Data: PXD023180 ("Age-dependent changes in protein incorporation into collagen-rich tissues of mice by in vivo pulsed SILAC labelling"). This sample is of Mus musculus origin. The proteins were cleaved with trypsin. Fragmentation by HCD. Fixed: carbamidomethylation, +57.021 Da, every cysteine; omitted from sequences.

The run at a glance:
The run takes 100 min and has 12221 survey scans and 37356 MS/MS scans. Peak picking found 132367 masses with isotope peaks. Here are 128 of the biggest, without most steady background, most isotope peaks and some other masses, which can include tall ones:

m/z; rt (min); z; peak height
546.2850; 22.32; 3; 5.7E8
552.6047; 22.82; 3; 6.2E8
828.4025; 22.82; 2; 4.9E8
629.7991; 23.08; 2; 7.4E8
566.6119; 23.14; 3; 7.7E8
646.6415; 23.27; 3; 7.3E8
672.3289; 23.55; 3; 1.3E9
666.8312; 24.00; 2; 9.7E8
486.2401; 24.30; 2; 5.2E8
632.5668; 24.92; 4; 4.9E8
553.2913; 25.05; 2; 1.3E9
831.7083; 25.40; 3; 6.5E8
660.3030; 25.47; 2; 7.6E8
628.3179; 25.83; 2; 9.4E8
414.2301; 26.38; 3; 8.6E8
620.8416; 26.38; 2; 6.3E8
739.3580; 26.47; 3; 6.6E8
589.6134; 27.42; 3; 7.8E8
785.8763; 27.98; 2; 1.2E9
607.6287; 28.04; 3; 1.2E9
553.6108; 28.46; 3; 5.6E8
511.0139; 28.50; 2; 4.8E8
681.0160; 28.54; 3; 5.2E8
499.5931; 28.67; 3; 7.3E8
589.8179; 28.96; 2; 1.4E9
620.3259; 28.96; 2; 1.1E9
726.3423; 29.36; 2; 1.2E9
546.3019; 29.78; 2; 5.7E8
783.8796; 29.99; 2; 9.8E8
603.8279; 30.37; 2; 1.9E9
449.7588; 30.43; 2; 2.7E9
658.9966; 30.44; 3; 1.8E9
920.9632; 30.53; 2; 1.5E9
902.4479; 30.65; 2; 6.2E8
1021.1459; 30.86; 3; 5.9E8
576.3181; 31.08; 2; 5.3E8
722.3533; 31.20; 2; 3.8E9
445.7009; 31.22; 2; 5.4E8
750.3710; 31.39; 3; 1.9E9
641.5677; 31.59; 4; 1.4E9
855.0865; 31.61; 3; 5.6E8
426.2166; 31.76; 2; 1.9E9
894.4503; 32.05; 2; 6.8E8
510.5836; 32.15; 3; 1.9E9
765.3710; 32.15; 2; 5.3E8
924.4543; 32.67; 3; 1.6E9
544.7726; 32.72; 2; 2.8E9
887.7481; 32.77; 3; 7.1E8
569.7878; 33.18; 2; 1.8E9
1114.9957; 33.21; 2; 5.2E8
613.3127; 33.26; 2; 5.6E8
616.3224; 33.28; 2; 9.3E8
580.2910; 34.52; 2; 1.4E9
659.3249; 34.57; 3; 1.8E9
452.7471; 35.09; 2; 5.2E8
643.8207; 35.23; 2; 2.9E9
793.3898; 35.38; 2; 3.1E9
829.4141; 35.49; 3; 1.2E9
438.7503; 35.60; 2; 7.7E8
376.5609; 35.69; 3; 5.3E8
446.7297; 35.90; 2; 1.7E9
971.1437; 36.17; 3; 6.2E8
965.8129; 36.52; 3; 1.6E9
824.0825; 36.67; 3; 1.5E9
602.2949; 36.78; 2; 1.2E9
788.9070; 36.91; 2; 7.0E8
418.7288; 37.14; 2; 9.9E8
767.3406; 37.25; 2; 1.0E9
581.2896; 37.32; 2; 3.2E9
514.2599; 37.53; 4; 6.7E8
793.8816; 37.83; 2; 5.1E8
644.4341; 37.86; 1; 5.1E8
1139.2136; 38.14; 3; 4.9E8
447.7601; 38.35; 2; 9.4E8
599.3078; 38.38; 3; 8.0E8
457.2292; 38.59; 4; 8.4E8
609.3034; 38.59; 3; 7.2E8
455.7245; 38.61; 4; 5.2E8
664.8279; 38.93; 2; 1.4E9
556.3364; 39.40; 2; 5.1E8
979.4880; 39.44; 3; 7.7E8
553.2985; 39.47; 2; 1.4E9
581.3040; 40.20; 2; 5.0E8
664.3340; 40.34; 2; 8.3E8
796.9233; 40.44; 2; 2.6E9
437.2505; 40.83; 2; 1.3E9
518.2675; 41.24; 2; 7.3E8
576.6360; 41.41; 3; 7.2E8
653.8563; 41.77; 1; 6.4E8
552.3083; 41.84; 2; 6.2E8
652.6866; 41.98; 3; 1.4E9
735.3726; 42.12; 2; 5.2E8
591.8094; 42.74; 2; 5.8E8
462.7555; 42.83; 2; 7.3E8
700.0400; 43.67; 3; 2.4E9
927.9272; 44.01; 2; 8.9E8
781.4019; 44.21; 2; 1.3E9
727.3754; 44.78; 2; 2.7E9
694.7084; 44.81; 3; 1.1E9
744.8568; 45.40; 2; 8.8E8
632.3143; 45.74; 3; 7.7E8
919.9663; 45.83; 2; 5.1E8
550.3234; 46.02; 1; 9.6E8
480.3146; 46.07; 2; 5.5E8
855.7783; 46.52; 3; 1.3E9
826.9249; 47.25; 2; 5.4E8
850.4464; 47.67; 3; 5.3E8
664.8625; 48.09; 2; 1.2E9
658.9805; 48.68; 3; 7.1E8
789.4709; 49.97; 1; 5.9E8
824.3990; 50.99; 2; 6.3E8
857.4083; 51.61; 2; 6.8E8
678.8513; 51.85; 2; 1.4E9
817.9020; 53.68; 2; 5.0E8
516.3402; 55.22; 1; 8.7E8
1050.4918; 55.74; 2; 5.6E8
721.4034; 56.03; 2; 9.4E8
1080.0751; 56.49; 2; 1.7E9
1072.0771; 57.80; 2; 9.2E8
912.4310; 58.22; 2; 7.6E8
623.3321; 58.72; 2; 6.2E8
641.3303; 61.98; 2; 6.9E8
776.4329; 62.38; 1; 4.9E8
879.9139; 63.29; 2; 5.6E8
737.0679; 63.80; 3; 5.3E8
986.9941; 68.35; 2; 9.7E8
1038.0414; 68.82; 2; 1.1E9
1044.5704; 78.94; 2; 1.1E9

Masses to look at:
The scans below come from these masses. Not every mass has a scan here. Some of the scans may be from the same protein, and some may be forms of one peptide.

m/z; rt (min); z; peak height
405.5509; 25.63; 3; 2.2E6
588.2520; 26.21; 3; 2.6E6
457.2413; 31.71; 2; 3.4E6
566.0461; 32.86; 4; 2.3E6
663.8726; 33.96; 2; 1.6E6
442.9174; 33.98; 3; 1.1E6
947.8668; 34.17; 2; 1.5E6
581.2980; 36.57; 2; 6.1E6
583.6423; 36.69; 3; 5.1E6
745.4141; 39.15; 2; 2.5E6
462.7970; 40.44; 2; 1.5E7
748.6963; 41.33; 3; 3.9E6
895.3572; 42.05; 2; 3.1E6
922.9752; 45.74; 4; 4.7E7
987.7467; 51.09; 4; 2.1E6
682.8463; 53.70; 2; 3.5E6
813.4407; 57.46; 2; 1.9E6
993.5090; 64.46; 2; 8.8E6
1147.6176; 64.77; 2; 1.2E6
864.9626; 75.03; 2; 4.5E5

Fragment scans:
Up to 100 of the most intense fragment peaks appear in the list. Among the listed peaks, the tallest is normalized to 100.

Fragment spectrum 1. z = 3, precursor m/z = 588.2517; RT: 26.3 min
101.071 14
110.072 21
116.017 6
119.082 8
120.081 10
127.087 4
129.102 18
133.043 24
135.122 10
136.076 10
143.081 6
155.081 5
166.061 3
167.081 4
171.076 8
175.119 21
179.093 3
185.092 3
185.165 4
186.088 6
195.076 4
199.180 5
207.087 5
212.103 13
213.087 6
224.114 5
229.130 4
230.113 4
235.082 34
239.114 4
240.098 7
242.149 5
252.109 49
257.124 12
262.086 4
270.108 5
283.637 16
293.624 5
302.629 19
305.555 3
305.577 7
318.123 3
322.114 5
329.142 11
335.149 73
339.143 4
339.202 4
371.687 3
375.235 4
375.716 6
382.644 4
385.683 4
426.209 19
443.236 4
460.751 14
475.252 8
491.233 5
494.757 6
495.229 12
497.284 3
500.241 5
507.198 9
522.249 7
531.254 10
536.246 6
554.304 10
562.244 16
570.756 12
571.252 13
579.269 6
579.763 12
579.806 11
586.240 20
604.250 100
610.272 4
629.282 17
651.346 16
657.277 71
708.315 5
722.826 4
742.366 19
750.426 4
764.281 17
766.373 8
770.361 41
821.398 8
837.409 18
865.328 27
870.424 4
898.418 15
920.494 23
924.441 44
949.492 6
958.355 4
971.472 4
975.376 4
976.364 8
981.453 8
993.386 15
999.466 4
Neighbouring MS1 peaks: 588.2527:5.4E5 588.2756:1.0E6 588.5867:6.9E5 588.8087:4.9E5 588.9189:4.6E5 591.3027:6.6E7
Match: RGPDCAIQTCPGDCR (99%)
Source protein: Tenascin XB (Tnxb, A0A5F8MPH8)
Ion assignments: [(101.071, "imm. Q"), (127.087, "int GP-CO"), (133.043, "imm. C(cam)"), (155.081, "int GP"), (175.119, "y1"), (185.092, "int PD-CO"), (212.103, "int QT-H2O"), (213.087, "int PD"), (230.113, "int QT"), (242.149, "int IQ"), (262.086, "int TC"), (270.108, "int GPD"), (293.624, "b5²⁺"), (302.629, "y5²⁺"), (318.123, "y2-NH3"), (329.142, "b6²⁺"), (335.149, "y2"), (382.644, "y6²⁺"), (385.683, "b7²⁺"), (426.209, "b4"), (491.233, "b9-H2O²⁺"), (500.241, "b9²⁺"), (507.198, "y4"), (571.252, "b10-H2O²⁺"), (586.240, "b5"), (604.250, "y5"), (629.282, "a6"), (657.277, "b6"), (742.366, "a7"), (764.281, "y6"), (770.361, "b7"), (865.328, "y7"), (870.424, "a8"), (898.418, "b8"), (971.472, "a9"), (975.376, "y8-H2O"), (976.364, "y8-NH3"), (981.453, "b9-H2O"), (993.386, "y8"), (999.466, "b9")]

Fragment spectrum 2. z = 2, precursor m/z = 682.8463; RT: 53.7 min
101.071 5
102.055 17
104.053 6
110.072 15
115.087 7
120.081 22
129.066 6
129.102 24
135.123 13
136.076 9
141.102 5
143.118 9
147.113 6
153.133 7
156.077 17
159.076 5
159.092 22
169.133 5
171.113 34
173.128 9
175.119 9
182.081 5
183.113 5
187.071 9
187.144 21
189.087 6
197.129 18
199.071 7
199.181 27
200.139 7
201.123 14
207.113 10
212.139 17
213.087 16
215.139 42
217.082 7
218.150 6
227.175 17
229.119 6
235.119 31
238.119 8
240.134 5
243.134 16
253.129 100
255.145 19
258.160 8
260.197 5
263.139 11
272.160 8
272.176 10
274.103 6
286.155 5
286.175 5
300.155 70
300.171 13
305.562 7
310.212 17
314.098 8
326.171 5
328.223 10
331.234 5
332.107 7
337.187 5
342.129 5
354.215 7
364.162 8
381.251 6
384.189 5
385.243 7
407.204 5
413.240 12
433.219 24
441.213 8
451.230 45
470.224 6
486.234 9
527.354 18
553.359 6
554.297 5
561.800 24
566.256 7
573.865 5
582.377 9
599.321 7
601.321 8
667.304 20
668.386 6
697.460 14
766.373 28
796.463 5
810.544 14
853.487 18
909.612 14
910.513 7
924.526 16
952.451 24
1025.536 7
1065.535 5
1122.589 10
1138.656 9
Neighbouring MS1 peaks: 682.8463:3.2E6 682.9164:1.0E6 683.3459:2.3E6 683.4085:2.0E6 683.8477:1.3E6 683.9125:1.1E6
Match: LGELWVTDPTPH (99%)
Source protein: Tenascin XB (Tnxb, A0A5F8MPH8)
Ion assignments: [(102.055, "imm. E"), (110.072, "imm. H"), (143.118, "a2"), (156.077, "y1"), (159.092, "imm. W"), (171.113, "b2"), (235.119, "y2-H2O"), (253.129, "y2"), (272.160, "a3"), (300.155, "b3"), (385.243, "a4"), (413.240, "b4"), (433.219, "y4-H2O"), (451.230, "y4"), (486.234, "int GELW"), (566.256, "y5"), (599.321, "b5"), (667.304, "y6"), (766.373, "y7"), (952.451, "y8"), (1065.535, "y9")]

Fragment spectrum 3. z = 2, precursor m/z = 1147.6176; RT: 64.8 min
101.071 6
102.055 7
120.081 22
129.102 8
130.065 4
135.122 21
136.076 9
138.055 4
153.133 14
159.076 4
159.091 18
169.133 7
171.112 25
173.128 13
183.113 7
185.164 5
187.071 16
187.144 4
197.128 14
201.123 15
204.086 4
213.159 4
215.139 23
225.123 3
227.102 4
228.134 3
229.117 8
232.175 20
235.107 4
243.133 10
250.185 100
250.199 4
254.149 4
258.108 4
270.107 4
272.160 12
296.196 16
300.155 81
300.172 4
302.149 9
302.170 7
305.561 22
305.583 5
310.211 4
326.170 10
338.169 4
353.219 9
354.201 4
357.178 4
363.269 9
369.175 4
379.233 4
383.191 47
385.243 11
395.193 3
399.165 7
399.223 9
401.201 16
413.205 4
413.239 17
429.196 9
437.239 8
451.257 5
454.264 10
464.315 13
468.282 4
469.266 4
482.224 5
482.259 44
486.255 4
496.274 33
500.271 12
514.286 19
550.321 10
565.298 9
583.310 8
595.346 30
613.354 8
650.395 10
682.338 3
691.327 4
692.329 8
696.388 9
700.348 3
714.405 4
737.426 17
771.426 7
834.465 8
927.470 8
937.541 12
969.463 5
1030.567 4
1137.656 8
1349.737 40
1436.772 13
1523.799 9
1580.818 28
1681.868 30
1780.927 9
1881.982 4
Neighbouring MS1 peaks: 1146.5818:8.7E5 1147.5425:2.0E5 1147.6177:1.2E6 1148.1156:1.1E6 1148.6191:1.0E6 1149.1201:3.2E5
Match: LGELTVTGSSPDSLSLSWTIPK[Label:13C(6)] (99%)
Source protein: Tenascin XB (Tnxb, A0A5F8MPH8)
Ion assignments: [(102.055, "imm. E"), (135.122, "y1-H2O"), (153.133, "y1"), (159.076, "int TG"), (159.091, "imm. W"), (171.112, "b2"), (173.128, "int TV-CO"), (183.113, "int TV-H2O"), (187.071, "int GE"), (187.144, "int LT-CO"), (197.128, "int LT-H2O"), (201.123, "int TV"), (215.139, "int LT"), (225.123, "int EL-H2O"), (232.175, "y2-H2O"), (243.133, "int EL"), (250.185, "y2"), (272.160, "a3"), (300.155, "b3"), (302.170, "int TVT"), (363.269, "y3"), (385.243, "a4"), (401.201, "int GELT"), (413.205, "int PDSL"), (413.239, "b4"), (464.315, "y4"), (496.274, "b5-H2O"), (514.286, "b5"), (595.346, "b6-H2O"), (613.354, "b6"), (650.395, "y5"), (696.388, "b7-H2O"), (714.405, "b7"), (737.426, "y6"), (771.426, "b8"), (927.470, "b10-H2O"), (937.541, "y8"), (1137.656, "y10"), (1349.737, "y12"), (1436.772, "y13"), (1523.799, "y14"), (1580.818, "y15"), (1681.868, "y16"), (1780.927, "y17"), (1881.982, "y18")]

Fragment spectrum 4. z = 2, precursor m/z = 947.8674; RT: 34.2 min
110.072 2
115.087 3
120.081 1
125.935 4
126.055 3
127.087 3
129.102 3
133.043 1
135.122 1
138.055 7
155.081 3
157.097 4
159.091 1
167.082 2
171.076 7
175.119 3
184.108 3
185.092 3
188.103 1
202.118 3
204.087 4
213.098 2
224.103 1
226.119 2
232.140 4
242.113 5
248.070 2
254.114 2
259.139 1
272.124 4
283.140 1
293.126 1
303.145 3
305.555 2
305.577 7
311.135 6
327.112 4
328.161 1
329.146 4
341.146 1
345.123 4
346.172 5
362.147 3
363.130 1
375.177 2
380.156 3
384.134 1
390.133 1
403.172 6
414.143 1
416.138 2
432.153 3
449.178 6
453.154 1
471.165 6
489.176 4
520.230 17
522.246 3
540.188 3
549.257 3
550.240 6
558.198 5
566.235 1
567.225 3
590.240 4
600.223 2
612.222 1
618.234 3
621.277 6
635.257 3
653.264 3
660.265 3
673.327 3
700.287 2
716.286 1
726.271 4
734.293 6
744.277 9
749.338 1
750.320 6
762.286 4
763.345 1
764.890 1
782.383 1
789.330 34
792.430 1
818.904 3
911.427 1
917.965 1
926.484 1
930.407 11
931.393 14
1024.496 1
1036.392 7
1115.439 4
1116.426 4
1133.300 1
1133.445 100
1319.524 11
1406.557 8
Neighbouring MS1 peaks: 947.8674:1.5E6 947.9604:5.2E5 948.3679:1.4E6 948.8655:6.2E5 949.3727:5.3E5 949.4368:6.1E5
Match: SGPSCSWPSCPGDCQGR (99%)
Source protein: Tenascin XB (Tnxb, A0A5F8MPH8)
Ion assignments: [(127.087, "int GP-CO"), (133.043, "imm. C(cam)"), (155.081, "int GP"), (157.097, "int PS-CO"), (159.091, "imm. W"), (167.082, "int PS-H2O"), (175.119, "y1"), (185.092, "int PS"), (224.103, "b3-H2O"), (232.140, "y2"), (242.113, "b3"), (248.070, "int SC"), (311.135, "b4-H2O"), (327.112, "int PSC-H2O"), (329.146, "b4"), (345.123, "int PSC"), (432.153, "int PSCS"), (471.165, "b5-H2O"), (489.176, "b5"), (520.230, "y4"), (558.198, "b6-H2O"), (567.225, "y10²⁺"), (618.234, "y5-NH3"), (635.257, "y5"), (660.265, "y11²⁺"), (734.293, "a7"), (744.277, "b7-H2O"), (762.286, "b7"), (789.330, "y7"), (1036.392, "y9"), (1115.439, "y10-H2O"), (1116.426, "y10-NH3"), (1133.445, "y10"), (1319.524, "y11"), (1406.557, "y12")]

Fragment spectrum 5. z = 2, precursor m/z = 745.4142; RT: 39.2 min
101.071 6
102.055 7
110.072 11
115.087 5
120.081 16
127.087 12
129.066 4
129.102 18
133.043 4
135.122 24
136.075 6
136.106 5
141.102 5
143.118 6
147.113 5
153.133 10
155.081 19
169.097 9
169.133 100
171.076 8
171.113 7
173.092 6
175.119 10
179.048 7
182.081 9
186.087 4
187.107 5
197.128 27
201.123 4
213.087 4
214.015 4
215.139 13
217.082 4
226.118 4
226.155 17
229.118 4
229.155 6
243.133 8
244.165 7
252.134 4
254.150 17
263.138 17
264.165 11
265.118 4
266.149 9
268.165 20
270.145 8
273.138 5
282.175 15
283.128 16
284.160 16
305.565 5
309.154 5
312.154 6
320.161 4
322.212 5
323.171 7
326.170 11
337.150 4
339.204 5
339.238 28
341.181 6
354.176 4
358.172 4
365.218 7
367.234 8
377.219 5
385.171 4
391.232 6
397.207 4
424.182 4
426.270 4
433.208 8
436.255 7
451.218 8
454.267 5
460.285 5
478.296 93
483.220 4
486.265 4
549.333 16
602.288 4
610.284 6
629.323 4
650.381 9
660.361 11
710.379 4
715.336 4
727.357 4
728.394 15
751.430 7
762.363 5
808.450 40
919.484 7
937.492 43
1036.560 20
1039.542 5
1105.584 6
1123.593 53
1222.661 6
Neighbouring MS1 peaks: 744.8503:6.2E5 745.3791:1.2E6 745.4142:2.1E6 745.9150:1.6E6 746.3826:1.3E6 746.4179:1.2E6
Match: LGPVSVEGTTAPVEK[Label:13C(6)] (99%)
Source protein: Tenascin XB (Tnxb, A0A5F8MPH8)
Ion assignments: [(102.055, "imm. E"), (135.122, "y1-H2O"), (136.106, "y1-NH3"), (143.118, "a2"), (153.133, "y1"), (171.113, "b2"), (252.134, "int TAP-H2O"), (254.150, "int GPV"), (264.165, "y2-H2O"), (266.149, "int PVS-H2O"), (268.165, "b3"), (270.145, "int TAP"), (282.175, "y2"), (284.160, "int PVS"), (326.170, "int PVE"), (339.238, "a4"), (341.181, "int GPVS"), (367.234, "b4"), (397.207, "int APVE"), (426.270, "a5"), (436.255, "b5-H2O"), (454.267, "b5"), (460.285, "y4-H2O"), (478.296, "y4"), (549.333, "y5"), (650.381, "y6"), (660.361, "y13²⁺"), (751.430, "y7"), (808.450, "y8"), (919.484, "y9-H2O"), (937.492, "y9"), (1036.560, "y10"), (1105.584, "y11-H2O"), (1123.593, "y11"), (1222.661, "y12")]

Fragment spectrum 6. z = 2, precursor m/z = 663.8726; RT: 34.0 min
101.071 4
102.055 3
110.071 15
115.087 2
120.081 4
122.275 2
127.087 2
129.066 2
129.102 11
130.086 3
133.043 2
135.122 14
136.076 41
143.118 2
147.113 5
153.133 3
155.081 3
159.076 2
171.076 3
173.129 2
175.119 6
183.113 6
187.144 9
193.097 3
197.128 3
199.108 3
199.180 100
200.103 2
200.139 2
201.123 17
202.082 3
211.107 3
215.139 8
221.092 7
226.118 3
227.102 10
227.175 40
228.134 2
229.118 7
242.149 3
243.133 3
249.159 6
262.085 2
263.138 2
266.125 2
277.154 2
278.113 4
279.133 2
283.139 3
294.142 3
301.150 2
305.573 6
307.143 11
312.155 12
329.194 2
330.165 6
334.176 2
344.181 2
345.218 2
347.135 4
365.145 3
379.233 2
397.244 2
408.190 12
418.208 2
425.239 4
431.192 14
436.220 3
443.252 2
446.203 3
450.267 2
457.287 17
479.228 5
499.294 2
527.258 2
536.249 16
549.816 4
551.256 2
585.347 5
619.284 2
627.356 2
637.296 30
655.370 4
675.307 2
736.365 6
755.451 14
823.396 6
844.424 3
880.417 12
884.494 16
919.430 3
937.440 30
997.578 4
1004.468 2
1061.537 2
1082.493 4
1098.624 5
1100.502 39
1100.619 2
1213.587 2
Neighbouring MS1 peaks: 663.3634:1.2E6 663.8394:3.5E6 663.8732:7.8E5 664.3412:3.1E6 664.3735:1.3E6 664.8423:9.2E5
Match: EVTIEGLQPGRK (99%)
Source protein: Tenascin XB (Tnxb, A0A5F8MPH8)
Ion assignments: [(101.071, "imm. Q"), (102.055, "a1"), (129.102, "y1-H2O"), (130.086, "y1-NH3"), (147.113, "y1"), (201.123, "a2"), (211.107, "b2-H2O"), (229.118, "b2"), (312.155, "b3-H2O"), (330.165, "b3"), (425.239, "b4-H2O"), (443.252, "b4"), (457.287, "y4"), (499.294, "y9²⁺"), (549.816, "y10²⁺"), (585.347, "y5"), (755.451, "y7"), (884.494, "y8"), (997.578, "y9"), (1098.624, "y10")]
Further peaks fit a co-eluting peptide: IIYGGSVTGATCK/2 at m/z 663.84, with b2 227.175, y2 307.143, y3 408.190, y4 479.228, y5 536.249, y6 637.296, y7 736.365, y8 823.396, y9 880.417, y10 937.440, y11 1100.502, y12 1213.587

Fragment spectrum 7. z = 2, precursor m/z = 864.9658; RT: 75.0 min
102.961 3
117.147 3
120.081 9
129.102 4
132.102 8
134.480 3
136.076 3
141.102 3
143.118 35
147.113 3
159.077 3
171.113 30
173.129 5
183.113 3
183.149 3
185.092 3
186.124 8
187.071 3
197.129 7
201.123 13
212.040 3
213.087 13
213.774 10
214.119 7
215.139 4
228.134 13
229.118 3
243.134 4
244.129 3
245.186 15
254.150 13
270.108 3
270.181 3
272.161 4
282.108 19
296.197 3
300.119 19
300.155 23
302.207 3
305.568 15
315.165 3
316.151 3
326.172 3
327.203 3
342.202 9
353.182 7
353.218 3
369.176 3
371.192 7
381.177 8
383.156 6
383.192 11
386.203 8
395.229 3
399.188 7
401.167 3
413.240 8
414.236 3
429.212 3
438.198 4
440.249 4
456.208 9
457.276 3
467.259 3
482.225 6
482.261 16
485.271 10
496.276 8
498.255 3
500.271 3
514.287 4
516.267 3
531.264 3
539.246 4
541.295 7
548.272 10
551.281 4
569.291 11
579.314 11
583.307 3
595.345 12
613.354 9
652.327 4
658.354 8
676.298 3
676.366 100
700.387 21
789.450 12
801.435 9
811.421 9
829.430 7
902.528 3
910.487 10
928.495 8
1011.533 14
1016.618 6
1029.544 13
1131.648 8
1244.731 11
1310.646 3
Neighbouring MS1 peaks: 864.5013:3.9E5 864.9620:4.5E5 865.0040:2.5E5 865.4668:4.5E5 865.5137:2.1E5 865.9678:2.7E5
Match: LGELTVTDVTPDSVGLL (99%)
Source protein: Tenascin XB (Tnxb, A0A5F8MPH8)
Ion assignments: [(132.102, "y1"), (143.118, "a2"), (171.113, "b2"), (244.129, "int SVG"), (245.186, "y2"), (270.181, "int VGL"), (272.161, "a3"), (282.108, "int PDS-H2O"), (300.119, "int PDS"), (300.155, "b3"), (302.207, "y3"), (316.151, "int VTD"), (395.229, "b4-H2O"), (399.188, "int PDSV"), (401.167, "int TPDS"), (413.240, "b4"), (456.208, "int PDSVG"), (496.276, "b5-H2O"), (514.287, "b5"), (569.291, "int PDSVGL"), (595.345, "b6-H2O"), (613.354, "b6"), (700.387, "y7"), (801.435, "y8"), (811.421, "b8-H2O"), (829.430, "b8"), (910.487, "b9-H2O"), (928.495, "b9"), (1011.533, "b10-H2O"), (1029.544, "b10"), (1310.646, "b13-H2O")]

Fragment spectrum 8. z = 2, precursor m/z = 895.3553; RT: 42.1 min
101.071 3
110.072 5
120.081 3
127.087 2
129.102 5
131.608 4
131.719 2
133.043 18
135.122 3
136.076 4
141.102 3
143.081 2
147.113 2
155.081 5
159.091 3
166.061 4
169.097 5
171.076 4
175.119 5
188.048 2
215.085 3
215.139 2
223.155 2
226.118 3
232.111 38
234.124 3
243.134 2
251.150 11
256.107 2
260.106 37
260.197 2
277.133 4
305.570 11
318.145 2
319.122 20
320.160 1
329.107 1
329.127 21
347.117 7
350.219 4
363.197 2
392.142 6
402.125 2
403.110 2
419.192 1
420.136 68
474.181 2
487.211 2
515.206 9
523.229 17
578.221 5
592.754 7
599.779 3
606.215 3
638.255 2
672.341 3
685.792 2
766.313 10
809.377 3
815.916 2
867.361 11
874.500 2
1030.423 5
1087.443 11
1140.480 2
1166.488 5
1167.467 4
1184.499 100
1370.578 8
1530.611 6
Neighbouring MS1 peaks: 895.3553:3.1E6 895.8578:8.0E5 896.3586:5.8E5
Match: CVCWPGYTGADCSTR (99%)
Source protein: Tenascin XB (Tnxb, A0A5F8MPH8)
Ion assignments: [(127.087, "int PG-CO"), (133.043, "a1"), (136.076, "imm. Y"), (155.081, "int PG"), (159.091, "imm. W"), (175.119, "y1"), (232.111, "a2"), (260.106, "b2"), (318.145, "int PGY"), (319.122, "int CW-CO"), (347.117, "int CW"), (363.197, "y3"), (392.142, "a3"), (402.125, "b3-H2O"), (419.192, "int PGYT"), (420.136, "b3"), (523.229, "y4"), (578.221, "a4"), (592.754, "y11²⁺"), (606.215, "b4"), (638.255, "y5"), (685.792, "y12²⁺"), (766.313, "y7"), (867.361, "y8"), (1030.423, "y9"), (1087.443, "y10"), (1166.488, "y11-H2O"), (1167.467, "y11-NH3"), (1184.499, "y11"), (1370.578, "y12"), (1530.611, "y13")]

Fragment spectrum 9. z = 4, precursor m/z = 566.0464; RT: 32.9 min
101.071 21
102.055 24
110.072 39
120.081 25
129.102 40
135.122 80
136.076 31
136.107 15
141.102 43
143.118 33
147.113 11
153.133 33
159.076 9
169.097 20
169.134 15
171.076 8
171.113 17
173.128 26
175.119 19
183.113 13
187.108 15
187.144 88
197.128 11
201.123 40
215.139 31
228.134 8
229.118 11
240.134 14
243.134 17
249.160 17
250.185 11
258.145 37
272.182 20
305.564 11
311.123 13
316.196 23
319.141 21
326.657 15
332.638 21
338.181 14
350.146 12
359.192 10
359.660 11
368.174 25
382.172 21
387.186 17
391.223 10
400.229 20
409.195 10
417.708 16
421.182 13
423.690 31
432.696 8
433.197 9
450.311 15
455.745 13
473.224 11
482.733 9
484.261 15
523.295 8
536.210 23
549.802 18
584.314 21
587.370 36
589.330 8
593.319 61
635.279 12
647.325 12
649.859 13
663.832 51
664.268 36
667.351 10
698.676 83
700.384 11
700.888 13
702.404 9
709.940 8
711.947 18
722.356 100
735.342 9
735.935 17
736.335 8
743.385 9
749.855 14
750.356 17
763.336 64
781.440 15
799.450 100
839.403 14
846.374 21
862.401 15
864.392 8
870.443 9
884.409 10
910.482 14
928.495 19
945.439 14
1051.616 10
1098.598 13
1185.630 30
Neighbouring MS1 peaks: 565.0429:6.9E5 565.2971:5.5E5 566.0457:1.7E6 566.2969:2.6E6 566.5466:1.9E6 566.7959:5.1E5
Match: VPGHEDQVTISGLEPDHK[Label:13C(6)]YK[Label:13C(6)] (99%)
Source protein: Tenascin XB (Tnxb, A0A5F8MPH8)
Ion assignments: [(101.071, "imm. Q"), (102.055, "imm. E"), (110.072, "imm. H"), (135.122, "y1-H2O"), (136.076, "imm. Y"), (136.107, "y1-NH3"), (153.133, "y1"), (169.134, "a2"), (197.128, "b2"), (240.134, "int ISG-H2O"), (258.145, "int ISG"), (316.196, "y2"), (350.146, "int PDH"), (359.192, "int TISG"), (382.172, "b7²⁺"), (387.186, "int SGLE"), (391.223, "y6-H2O²⁺"), (400.229, "y6²⁺"), (421.182, "int PGHE"), (450.311, "y3"), (455.745, "y7-H2O²⁺"), (473.224, "b9-H2O²⁺"), (484.261, "int PDHK[Label:13C(6)]"), (536.210, "int PGHED"), (549.802, "y9²⁺"), (584.314, "y10-H2O²⁺"), (587.370, "y4"), (593.319, "y10²⁺"), (635.279, "b6"), (647.325, "int PDHK[Label:13C(6)]Y"), (649.859, "y11²⁺"), (664.268, "int PGHEDQ"), (700.384, "y12²⁺"), (700.888, "y12²⁺+i"), (702.404, "y5"), (735.342, "a7"), (763.336, "b7"), (781.440, "y6-H2O"), (799.450, "y6"), (862.401, "b8"), (910.482, "y7-H2O"), (928.495, "y7"), (945.439, "b9-H2O"), (1098.598, "y9"), (1185.630, "y10")]

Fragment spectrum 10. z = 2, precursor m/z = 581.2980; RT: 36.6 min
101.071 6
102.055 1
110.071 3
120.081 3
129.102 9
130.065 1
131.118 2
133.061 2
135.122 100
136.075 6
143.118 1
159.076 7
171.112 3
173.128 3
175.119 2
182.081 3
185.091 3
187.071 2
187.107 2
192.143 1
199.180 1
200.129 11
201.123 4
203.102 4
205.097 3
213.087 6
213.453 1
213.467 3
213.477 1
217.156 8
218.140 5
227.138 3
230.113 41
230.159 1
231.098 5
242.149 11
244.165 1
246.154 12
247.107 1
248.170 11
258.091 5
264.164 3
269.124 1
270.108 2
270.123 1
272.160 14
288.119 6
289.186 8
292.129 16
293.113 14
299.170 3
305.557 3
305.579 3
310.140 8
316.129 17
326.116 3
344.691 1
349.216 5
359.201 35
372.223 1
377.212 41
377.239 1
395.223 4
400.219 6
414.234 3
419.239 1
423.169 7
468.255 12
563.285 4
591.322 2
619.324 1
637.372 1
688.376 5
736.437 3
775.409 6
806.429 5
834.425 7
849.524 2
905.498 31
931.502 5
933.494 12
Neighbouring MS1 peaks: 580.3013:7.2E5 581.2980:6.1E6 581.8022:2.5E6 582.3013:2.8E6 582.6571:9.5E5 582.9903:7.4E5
Match: TEGVSPPFTAR (90%)
Source protein: Tenascin XB (Tnxb, A0A5F8MPH8)
Ion assignments: [(102.055, "imm. E"), (120.081, "imm. F"), (175.119, "y1"), (203.102, "a2"), (213.087, "b2-H2O"), (231.098, "b2"), (246.154, "y2"), (270.108, "b3-H2O"), (288.119, "b3"), (344.691, "y6²⁺"), (591.322, "y5"), (688.376, "y6"), (775.409, "y7"), (931.502, "y9")]

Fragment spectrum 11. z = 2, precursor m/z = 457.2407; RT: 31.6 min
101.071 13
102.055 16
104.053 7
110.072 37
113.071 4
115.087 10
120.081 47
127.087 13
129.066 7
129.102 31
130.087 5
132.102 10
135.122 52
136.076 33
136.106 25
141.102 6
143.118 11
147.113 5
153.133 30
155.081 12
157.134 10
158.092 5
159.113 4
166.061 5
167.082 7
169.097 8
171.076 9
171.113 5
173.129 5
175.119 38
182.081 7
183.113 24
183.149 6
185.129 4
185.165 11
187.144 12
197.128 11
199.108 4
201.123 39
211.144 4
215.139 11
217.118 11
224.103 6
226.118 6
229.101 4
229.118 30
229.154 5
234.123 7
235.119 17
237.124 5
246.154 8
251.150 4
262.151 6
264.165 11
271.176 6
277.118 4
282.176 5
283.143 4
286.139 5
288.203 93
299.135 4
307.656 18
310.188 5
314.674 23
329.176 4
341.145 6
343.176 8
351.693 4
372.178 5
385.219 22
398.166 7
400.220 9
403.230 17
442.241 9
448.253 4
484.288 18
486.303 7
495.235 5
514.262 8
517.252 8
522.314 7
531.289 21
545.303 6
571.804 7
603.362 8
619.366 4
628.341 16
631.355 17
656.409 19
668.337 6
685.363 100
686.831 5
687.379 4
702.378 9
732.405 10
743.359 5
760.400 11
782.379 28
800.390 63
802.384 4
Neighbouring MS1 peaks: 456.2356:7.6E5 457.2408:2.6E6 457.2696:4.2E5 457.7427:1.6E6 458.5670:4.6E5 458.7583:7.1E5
Match: IDGPQDLR (99%)
Source protein: Tenascin XB (Tnxb, A0A5F8MPH8)
Ion assignments: [(101.071, "imm. Q"), (158.092, "y1-NH3"), (175.119, "y1"), (201.123, "a2"), (229.118, "b2"), (271.176, "y2-NH3"), (286.139, "b3"), (288.203, "y2"), (314.674, "y5²⁺"), (341.145, "int PQD"), (385.219, "y3-H2O"), (398.166, "int DGPQ"), (403.230, "y3"), (514.262, "y4-NH3"), (531.289, "y4"), (628.341, "y5"), (668.337, "y6-NH3"), (685.363, "y6"), (782.379, "y7-H2O"), (800.390, "y7")]

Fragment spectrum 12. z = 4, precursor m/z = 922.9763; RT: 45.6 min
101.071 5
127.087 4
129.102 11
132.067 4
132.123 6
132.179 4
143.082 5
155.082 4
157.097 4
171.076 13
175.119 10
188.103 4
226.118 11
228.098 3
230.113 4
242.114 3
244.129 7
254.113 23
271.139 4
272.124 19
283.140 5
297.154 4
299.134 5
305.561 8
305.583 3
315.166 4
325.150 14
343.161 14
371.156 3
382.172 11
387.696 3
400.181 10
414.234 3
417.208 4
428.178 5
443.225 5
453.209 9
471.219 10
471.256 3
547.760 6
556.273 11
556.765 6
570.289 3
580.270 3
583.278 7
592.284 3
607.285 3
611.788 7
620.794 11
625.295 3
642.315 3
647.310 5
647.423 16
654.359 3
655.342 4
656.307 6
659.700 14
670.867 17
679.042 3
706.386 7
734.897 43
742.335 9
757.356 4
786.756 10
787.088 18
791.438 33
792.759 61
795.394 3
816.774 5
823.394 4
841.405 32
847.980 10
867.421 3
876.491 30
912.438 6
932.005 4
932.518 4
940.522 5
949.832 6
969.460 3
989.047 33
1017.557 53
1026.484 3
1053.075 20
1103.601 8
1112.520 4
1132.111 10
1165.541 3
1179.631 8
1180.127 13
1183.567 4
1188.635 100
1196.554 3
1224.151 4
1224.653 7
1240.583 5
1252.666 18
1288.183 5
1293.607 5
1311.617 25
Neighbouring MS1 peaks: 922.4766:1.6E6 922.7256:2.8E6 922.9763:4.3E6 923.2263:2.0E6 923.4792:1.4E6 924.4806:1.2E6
Match: GPSGELTVDGSERTVRLPN[Deamidated]LRPGTTYHVEVHGVR at M+2 (35%); or GPSGELTVDGSERTVRLPNLRPGTTYHVEVHGVR at M+3 (25%); or none of these (40%)
A deamidated peptide is hard to tell from a heavier isotope of the unmodified one.
Source protein: Tenascin XB (Tnxb, A0A5F8MPH8), if the peptide is right
Ion assignments, taking the likeliest candidate: [(127.087, "a2"), (155.082, "b2"), (175.119, "y1"), (242.114, "b3"), (271.139, "a4"), (299.134, "b4"), (400.181, "a5"), (428.178, "b5"), (642.315, "b7")]

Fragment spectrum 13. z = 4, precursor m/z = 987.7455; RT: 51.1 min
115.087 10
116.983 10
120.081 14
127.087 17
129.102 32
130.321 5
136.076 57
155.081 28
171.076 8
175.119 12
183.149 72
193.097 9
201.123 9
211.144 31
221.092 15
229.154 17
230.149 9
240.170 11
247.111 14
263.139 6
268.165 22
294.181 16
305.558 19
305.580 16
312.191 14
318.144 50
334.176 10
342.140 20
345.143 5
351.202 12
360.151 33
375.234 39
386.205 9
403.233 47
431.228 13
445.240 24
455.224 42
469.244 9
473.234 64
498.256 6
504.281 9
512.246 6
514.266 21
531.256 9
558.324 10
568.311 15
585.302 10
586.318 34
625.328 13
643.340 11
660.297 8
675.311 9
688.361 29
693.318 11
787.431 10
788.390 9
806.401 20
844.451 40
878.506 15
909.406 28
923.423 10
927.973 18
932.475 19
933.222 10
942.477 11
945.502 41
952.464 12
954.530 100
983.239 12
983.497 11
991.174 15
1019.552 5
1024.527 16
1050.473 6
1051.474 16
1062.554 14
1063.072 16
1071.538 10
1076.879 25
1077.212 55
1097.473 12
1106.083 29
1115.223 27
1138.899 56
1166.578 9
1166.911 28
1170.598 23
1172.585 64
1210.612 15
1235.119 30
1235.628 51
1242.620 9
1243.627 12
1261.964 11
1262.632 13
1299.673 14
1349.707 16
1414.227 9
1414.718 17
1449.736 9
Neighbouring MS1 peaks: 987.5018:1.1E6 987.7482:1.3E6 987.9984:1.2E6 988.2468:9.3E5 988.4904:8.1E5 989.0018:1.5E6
Match: YGPLTADGTTAAETKEESSEPPRLGELTVTGVTPDSLR at M+2 (99%)
Source protein: Tenascin XB (Tnxb, A0A5F8MPH8)
Ion assignments: [(127.087, "int GP-CO"), (136.076, "imm. Y"), (155.081, "int GP"), (175.119, "y1"), (183.149, "int PL-CO"), (193.097, "a2"), (201.123, "int TV"), (211.144, "int PL"), (221.092, "b2"), (230.149, "int TK"), (268.165, "int GPL"), (294.181, "int PLT-H2O"), (312.191, "int PLT"), (318.144, "b3"), (345.143, "int TADG"), (375.234, "y3"), (403.233, "a4"), (431.228, "b4"), (473.234, "y4-NH3"), (498.256, "int PLTAD"), (514.266, "b5-H2O"), (585.302, "b6-H2O"), (688.361, "y6"), (787.431, "y7"), (844.451, "y8"), (945.502, "y9"), (954.530, "y18²⁺"), (1076.879, "y31³⁺"), (1077.212, "y31³⁺+i"), (1106.083, "y21²⁺"), (1115.223, "y32³⁺"), (1138.899, "y33³⁺"), (1170.598, "y22²⁺"), (1172.585, "y34³⁺"), (1235.119, "y23²⁺"), (1235.628, "y23²⁺+i"), (1242.620, "y36³⁺"), (1349.707, "y25²⁺"), (1414.227, "y26²⁺"), (1414.718, "y26²⁺+i"), (1449.736, "y27²⁺")]

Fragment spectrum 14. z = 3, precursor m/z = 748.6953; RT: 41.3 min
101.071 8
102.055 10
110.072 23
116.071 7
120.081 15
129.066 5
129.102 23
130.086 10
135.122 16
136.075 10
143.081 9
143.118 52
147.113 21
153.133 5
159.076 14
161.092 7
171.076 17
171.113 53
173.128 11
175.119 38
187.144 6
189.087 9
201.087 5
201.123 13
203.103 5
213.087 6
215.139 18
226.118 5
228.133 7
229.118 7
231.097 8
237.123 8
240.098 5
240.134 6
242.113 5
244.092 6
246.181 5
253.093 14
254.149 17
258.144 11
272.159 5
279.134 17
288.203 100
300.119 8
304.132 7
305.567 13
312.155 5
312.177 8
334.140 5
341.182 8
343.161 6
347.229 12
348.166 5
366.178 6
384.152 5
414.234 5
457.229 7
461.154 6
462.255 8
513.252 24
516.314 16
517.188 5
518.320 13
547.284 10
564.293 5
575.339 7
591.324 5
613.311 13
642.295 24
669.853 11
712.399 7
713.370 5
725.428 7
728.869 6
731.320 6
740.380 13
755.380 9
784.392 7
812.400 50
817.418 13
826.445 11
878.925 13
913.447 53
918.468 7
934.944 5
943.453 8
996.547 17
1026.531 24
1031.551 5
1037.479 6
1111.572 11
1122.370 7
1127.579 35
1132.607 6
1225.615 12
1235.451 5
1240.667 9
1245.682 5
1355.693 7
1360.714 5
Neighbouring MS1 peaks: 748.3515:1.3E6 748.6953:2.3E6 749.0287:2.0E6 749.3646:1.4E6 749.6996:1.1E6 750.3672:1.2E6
Match: VASTEGDQTDITLTGLESNHR (99%)
Source protein: Tenascin XB (Tnxb, A0A5F8MPH8)
Ion assignments: [(101.071, "imm. Q"), (102.055, "imm. E"), (110.072, "imm. H"), (143.118, "a2"), (171.113, "b2"), (175.119, "y1"), (240.134, "b3-H2O"), (254.149, "int LTG-H2O"), (258.144, "b3"), (272.159, "int LTG"), (312.177, "y2"), (341.182, "b4-H2O"), (457.229, "y8²⁺"), (513.252, "y4"), (564.293, "y10²⁺"), (642.295, "y5"), (728.869, "y13²⁺"), (755.380, "y6"), (784.392, "y14-NH3²⁺"), (812.400, "y7"), (878.925, "y16²⁺"), (913.447, "y8"), (943.453, "y17²⁺"), (1026.531, "y9"), (1037.479, "y19²⁺"), (1127.579, "y10"), (1240.667, "y11"), (1355.693, "y12")]

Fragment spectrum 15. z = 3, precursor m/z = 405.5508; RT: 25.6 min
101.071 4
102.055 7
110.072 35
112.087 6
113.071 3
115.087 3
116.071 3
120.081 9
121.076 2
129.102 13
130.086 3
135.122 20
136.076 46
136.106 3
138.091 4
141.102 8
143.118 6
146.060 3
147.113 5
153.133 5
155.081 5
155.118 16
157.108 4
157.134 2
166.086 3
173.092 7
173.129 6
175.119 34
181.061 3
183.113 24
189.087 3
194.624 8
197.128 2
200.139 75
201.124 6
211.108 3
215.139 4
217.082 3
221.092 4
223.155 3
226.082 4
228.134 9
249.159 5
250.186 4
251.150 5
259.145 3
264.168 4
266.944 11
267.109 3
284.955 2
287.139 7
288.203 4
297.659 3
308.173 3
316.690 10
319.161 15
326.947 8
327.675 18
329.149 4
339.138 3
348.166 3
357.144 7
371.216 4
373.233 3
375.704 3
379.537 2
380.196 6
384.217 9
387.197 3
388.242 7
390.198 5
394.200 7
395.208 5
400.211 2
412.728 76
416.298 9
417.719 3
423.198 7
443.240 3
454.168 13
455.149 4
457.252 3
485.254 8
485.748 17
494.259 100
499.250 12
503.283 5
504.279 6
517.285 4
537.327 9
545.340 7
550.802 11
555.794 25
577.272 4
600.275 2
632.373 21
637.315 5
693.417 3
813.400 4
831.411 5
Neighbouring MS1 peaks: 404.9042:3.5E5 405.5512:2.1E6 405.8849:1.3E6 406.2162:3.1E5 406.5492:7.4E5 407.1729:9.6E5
Match: NLYGLHEGRR (99%)
Source protein: Tenascin XB (Tnxb, A0A5F8MPH8)
Ion assignments: [(102.055, "imm. E"), (110.072, "imm. H"), (112.087, "imm. R-NH3"), (136.076, "imm. Y"), (157.108, "y1-H2O"), (175.119, "y1"), (194.624, "y3²⁺"), (200.139, "a2"), (211.108, "b2-NH3"), (221.092, "int YG"), (223.155, "int LH-CO"), (228.134, "b2"), (251.150, "int LH"), (259.145, "y4²⁺"), (267.109, "int HE"), (308.173, "int GLH"), (319.161, "y5-NH3²⁺"), (327.675, "y5²⁺"), (371.216, "y3-NH3"), (375.704, "y6-NH3²⁺"), (384.217, "y6²⁺"), (388.242, "y3"), (412.728, "y7²⁺"), (485.254, "y8-H2O²⁺"), (485.748, "y8-NH3²⁺"), (494.259, "y8²⁺"), (517.285, "y4"), (550.802, "y9²⁺"), (637.315, "y5-NH3")]

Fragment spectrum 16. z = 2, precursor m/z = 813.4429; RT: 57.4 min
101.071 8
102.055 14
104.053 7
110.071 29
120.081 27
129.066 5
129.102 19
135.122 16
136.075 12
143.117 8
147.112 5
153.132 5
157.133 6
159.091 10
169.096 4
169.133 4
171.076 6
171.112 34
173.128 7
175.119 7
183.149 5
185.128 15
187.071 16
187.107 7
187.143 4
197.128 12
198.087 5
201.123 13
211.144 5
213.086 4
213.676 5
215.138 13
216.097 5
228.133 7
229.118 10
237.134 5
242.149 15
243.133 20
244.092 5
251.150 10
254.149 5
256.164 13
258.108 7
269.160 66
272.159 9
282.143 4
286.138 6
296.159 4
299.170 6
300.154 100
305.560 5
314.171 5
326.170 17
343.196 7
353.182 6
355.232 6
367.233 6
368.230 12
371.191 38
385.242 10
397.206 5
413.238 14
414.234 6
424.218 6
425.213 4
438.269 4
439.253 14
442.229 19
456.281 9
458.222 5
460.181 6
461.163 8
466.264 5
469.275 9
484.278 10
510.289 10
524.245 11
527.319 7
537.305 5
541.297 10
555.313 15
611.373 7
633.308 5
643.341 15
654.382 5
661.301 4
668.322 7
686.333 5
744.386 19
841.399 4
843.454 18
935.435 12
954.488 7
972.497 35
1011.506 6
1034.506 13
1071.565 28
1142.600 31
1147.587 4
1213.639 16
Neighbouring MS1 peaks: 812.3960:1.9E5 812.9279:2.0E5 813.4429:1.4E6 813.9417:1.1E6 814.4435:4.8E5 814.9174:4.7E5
Match: LGELAAVEVTSSTVHL (99%)
Source protein: Tenascin XB (Tnxb, A0A5F8MPH8)
Ion assignments: [(102.055, "imm. E"), (110.071, "imm. H"), (143.117, "a2"), (157.133, "int LA-CO"), (171.112, "b2"), (173.128, "int VT-CO"), (185.128, "int LA"), (187.071, "int GE"), (201.123, "int VT"), (215.138, "int EL-CO"), (229.118, "int VE"), (237.134, "int VH"), (242.149, "int AAV"), (243.133, "int EL"), (251.150, "y2-H2O"), (256.164, "int LAA"), (269.160, "y2"), (272.159, "a3"), (282.143, "b3-H2O"), (296.159, "int ELA-H2O"), (300.154, "b3"), (314.171, "int ELA"), (355.232, "int LAAV"), (368.230, "y3"), (371.191, "int GELA"), (385.242, "a4"), (413.238, "b4"), (425.213, "int STVH"), (456.281, "a5"), (466.264, "b5-H2O"), (469.275, "y4"), (484.278, "b5"), (527.319, "a6"), (537.305, "b6-H2O"), (555.313, "b6"), (643.341, "y6"), (654.382, "b7"), (744.386, "y7"), (843.454, "y8"), (954.488, "y9-H2O"), (972.497, "y9"), (1071.565, "y10"), (1142.600, "y11"), (1213.639, "y12")]

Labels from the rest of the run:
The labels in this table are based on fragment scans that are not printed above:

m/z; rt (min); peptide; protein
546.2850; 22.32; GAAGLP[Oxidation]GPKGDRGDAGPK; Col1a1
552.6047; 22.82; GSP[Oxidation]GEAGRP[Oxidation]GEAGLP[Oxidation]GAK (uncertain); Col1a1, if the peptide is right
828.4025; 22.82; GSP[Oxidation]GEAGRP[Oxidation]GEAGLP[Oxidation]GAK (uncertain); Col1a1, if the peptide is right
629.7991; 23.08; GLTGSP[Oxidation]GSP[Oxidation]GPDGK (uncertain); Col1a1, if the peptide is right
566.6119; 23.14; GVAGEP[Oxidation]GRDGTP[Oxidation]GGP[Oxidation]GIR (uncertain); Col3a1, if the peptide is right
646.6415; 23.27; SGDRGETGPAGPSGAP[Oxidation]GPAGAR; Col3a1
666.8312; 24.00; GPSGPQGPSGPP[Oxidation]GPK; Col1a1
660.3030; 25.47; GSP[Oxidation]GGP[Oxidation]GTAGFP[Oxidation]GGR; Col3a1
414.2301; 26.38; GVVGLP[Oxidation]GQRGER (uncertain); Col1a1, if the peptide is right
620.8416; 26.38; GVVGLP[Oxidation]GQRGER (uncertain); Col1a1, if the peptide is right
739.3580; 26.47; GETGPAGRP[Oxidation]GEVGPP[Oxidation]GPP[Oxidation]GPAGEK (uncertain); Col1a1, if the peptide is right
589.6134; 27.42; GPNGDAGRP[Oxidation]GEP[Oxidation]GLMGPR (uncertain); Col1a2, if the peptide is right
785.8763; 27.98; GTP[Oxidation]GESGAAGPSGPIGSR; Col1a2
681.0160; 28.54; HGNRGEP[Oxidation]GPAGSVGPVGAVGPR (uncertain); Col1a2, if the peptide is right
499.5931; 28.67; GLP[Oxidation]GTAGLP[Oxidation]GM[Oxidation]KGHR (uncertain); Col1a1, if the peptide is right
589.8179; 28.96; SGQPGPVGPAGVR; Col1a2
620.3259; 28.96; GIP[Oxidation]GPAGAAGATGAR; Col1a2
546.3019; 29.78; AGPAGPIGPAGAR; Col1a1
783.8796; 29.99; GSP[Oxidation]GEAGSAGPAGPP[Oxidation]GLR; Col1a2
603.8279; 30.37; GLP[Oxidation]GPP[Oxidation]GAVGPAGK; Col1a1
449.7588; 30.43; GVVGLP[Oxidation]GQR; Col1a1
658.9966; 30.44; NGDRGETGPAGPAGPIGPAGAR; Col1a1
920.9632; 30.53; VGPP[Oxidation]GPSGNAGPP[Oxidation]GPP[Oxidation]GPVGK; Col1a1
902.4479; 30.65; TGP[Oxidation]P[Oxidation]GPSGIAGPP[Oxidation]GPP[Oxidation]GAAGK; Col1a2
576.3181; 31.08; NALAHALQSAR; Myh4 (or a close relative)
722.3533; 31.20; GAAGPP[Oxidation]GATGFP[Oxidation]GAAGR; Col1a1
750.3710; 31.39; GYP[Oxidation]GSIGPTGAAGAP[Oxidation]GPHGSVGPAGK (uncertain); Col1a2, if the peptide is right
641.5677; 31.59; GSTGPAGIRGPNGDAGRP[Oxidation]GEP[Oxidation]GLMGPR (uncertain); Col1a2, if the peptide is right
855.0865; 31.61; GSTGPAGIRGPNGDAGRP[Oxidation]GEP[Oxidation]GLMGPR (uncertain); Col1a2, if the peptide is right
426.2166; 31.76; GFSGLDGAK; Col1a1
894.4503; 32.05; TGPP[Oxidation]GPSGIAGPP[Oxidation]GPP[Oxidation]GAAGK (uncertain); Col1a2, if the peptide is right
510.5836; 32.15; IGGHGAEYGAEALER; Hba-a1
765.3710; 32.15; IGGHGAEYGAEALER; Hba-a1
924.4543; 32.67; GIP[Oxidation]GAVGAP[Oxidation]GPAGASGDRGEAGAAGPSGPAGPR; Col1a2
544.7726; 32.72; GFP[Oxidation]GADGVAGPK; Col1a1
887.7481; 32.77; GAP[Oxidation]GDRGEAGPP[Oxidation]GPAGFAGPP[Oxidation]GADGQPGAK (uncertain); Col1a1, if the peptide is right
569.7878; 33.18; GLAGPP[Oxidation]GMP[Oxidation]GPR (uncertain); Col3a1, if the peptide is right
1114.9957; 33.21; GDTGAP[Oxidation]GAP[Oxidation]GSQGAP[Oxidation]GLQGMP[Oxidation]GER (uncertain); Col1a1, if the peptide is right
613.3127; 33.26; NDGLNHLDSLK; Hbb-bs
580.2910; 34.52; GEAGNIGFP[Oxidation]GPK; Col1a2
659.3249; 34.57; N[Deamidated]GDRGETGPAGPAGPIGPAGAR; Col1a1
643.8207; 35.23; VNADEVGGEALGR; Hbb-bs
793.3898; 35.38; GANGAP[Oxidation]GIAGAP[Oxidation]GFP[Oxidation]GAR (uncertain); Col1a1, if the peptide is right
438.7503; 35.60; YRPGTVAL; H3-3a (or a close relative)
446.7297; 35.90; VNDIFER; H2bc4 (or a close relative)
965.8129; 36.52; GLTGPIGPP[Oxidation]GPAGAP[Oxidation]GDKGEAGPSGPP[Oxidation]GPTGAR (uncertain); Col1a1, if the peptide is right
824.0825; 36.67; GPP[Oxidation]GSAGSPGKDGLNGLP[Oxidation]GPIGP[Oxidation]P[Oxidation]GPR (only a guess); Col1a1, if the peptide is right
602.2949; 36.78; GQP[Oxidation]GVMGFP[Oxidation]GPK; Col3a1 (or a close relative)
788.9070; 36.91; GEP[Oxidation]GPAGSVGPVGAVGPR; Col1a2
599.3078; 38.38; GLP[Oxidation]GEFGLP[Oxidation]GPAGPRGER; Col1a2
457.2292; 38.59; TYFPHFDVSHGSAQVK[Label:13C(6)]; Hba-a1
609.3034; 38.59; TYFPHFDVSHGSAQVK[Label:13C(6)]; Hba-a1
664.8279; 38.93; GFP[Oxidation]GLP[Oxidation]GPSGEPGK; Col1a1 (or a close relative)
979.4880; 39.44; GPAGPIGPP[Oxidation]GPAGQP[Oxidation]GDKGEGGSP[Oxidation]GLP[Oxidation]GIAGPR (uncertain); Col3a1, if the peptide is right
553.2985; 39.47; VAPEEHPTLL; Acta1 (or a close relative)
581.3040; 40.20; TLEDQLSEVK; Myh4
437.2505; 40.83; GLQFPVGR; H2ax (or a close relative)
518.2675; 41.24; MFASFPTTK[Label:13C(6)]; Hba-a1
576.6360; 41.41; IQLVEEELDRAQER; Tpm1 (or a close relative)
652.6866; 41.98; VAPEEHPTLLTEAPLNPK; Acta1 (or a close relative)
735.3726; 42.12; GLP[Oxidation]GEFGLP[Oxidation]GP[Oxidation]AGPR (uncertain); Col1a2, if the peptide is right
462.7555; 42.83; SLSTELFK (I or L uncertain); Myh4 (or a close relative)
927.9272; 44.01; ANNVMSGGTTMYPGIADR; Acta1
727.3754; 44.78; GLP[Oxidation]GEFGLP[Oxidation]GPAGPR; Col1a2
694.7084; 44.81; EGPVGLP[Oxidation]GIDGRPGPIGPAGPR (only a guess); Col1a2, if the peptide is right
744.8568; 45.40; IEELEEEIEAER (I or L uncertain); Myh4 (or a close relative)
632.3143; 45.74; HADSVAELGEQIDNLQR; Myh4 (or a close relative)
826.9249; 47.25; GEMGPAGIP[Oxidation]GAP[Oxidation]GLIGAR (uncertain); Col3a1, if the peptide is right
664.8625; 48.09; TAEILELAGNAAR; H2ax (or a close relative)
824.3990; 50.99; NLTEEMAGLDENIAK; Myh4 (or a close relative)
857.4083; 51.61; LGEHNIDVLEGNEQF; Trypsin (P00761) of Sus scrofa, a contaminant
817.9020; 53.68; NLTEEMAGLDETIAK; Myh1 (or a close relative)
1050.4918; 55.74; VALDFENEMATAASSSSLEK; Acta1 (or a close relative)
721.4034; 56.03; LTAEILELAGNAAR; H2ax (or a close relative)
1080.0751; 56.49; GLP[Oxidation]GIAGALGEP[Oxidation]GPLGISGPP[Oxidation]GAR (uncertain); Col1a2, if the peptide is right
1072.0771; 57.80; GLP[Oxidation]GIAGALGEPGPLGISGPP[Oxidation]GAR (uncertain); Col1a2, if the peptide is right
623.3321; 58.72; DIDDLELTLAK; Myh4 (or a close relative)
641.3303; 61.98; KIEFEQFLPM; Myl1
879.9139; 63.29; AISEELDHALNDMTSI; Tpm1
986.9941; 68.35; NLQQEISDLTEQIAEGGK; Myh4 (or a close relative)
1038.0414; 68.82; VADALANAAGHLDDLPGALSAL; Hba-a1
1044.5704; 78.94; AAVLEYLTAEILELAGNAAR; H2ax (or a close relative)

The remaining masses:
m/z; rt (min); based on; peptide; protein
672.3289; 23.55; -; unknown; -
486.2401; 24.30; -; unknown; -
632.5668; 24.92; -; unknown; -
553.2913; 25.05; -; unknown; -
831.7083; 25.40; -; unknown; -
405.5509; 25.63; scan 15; NLYGLHEGRR; Tnxb
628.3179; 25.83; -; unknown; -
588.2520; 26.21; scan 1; RGPDCAIQTCPGDCR; Tnxb
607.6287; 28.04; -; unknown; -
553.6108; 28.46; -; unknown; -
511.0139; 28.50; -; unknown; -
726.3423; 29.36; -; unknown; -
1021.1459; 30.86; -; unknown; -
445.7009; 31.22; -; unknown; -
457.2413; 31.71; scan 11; IDGPQDLR; Tnxb
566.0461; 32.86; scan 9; VPGHEDQVTISGLEPDHK[Label:13C(6)]YK[Label:13C(6)]; Tnxb
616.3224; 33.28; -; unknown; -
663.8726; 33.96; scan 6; EVTIEGLQPGRK; Tnxb
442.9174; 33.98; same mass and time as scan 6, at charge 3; EVTIEGLQPGRK; Tnxb
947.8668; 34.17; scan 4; SGPSCSWPSCPGDCQGR; Tnxb
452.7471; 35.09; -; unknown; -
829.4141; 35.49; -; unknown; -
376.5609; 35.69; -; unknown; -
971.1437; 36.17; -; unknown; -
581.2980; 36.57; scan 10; TEGVSPPFTAR; Tnxb
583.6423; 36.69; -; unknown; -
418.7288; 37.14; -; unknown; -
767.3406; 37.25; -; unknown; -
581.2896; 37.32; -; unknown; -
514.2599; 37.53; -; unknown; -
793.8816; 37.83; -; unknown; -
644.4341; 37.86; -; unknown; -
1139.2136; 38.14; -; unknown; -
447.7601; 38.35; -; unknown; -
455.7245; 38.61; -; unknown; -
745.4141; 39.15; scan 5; LGPVSVEGTTAPVEK[Label:13C(6)]; Tnxb
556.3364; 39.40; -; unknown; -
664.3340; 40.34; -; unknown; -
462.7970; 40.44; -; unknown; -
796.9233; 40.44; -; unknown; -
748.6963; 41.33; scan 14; VASTEGDQTDITLTGLESNHR; Tnxb
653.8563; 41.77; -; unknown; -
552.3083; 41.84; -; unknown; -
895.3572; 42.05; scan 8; CVCWPGYTGADCSTR; Tnxb
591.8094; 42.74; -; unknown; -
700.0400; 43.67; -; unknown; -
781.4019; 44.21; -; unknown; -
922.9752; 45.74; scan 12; GPSGELTVDGSERTVRLPN[Deamidated]LRPGTTYHVEVHGVR at M+2 (only a guess); Tnxb, if the peptide is right
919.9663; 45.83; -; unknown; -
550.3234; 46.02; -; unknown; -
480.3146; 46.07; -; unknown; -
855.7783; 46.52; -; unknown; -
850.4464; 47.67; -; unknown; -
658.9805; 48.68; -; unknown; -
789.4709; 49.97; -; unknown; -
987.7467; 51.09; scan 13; YGPLTADGTTAAETKEESSEPPRLGELTVTGVTPDSLR at M+2; Tnxb
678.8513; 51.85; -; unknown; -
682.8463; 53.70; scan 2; LGELWVTDPTPH; Tnxb
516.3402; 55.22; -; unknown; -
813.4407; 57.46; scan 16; LGELAAVEVTSSTVHL; Tnxb
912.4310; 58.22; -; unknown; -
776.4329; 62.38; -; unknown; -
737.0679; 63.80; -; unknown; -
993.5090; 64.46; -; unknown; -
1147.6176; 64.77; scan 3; LGELTVTGSSPDSLSLSWTIPK[Label:13C(6)]; Tnxb
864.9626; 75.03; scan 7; LGELTVTDVTPDSVGLL; Tnxb

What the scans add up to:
- Scans 1, 2, 3, 4, 5, 6, 7, 8, 9, 10, 11, 13, 14, 15 and 16: 15 peptides of Tenascin XB (Tnxb, A0A5F8MPH8). These scans cover residues 196-212, 406-420, 697-711, 774-784, 827-834, 1390-1401, 1464-1501, 1641-1660, 1903-1919, 2243-2263, 2484-2493, 2633-2654, 3381-3396, 3548-3562 and 3617-3628 of its 4356 residues. Scan 12 may belong here too.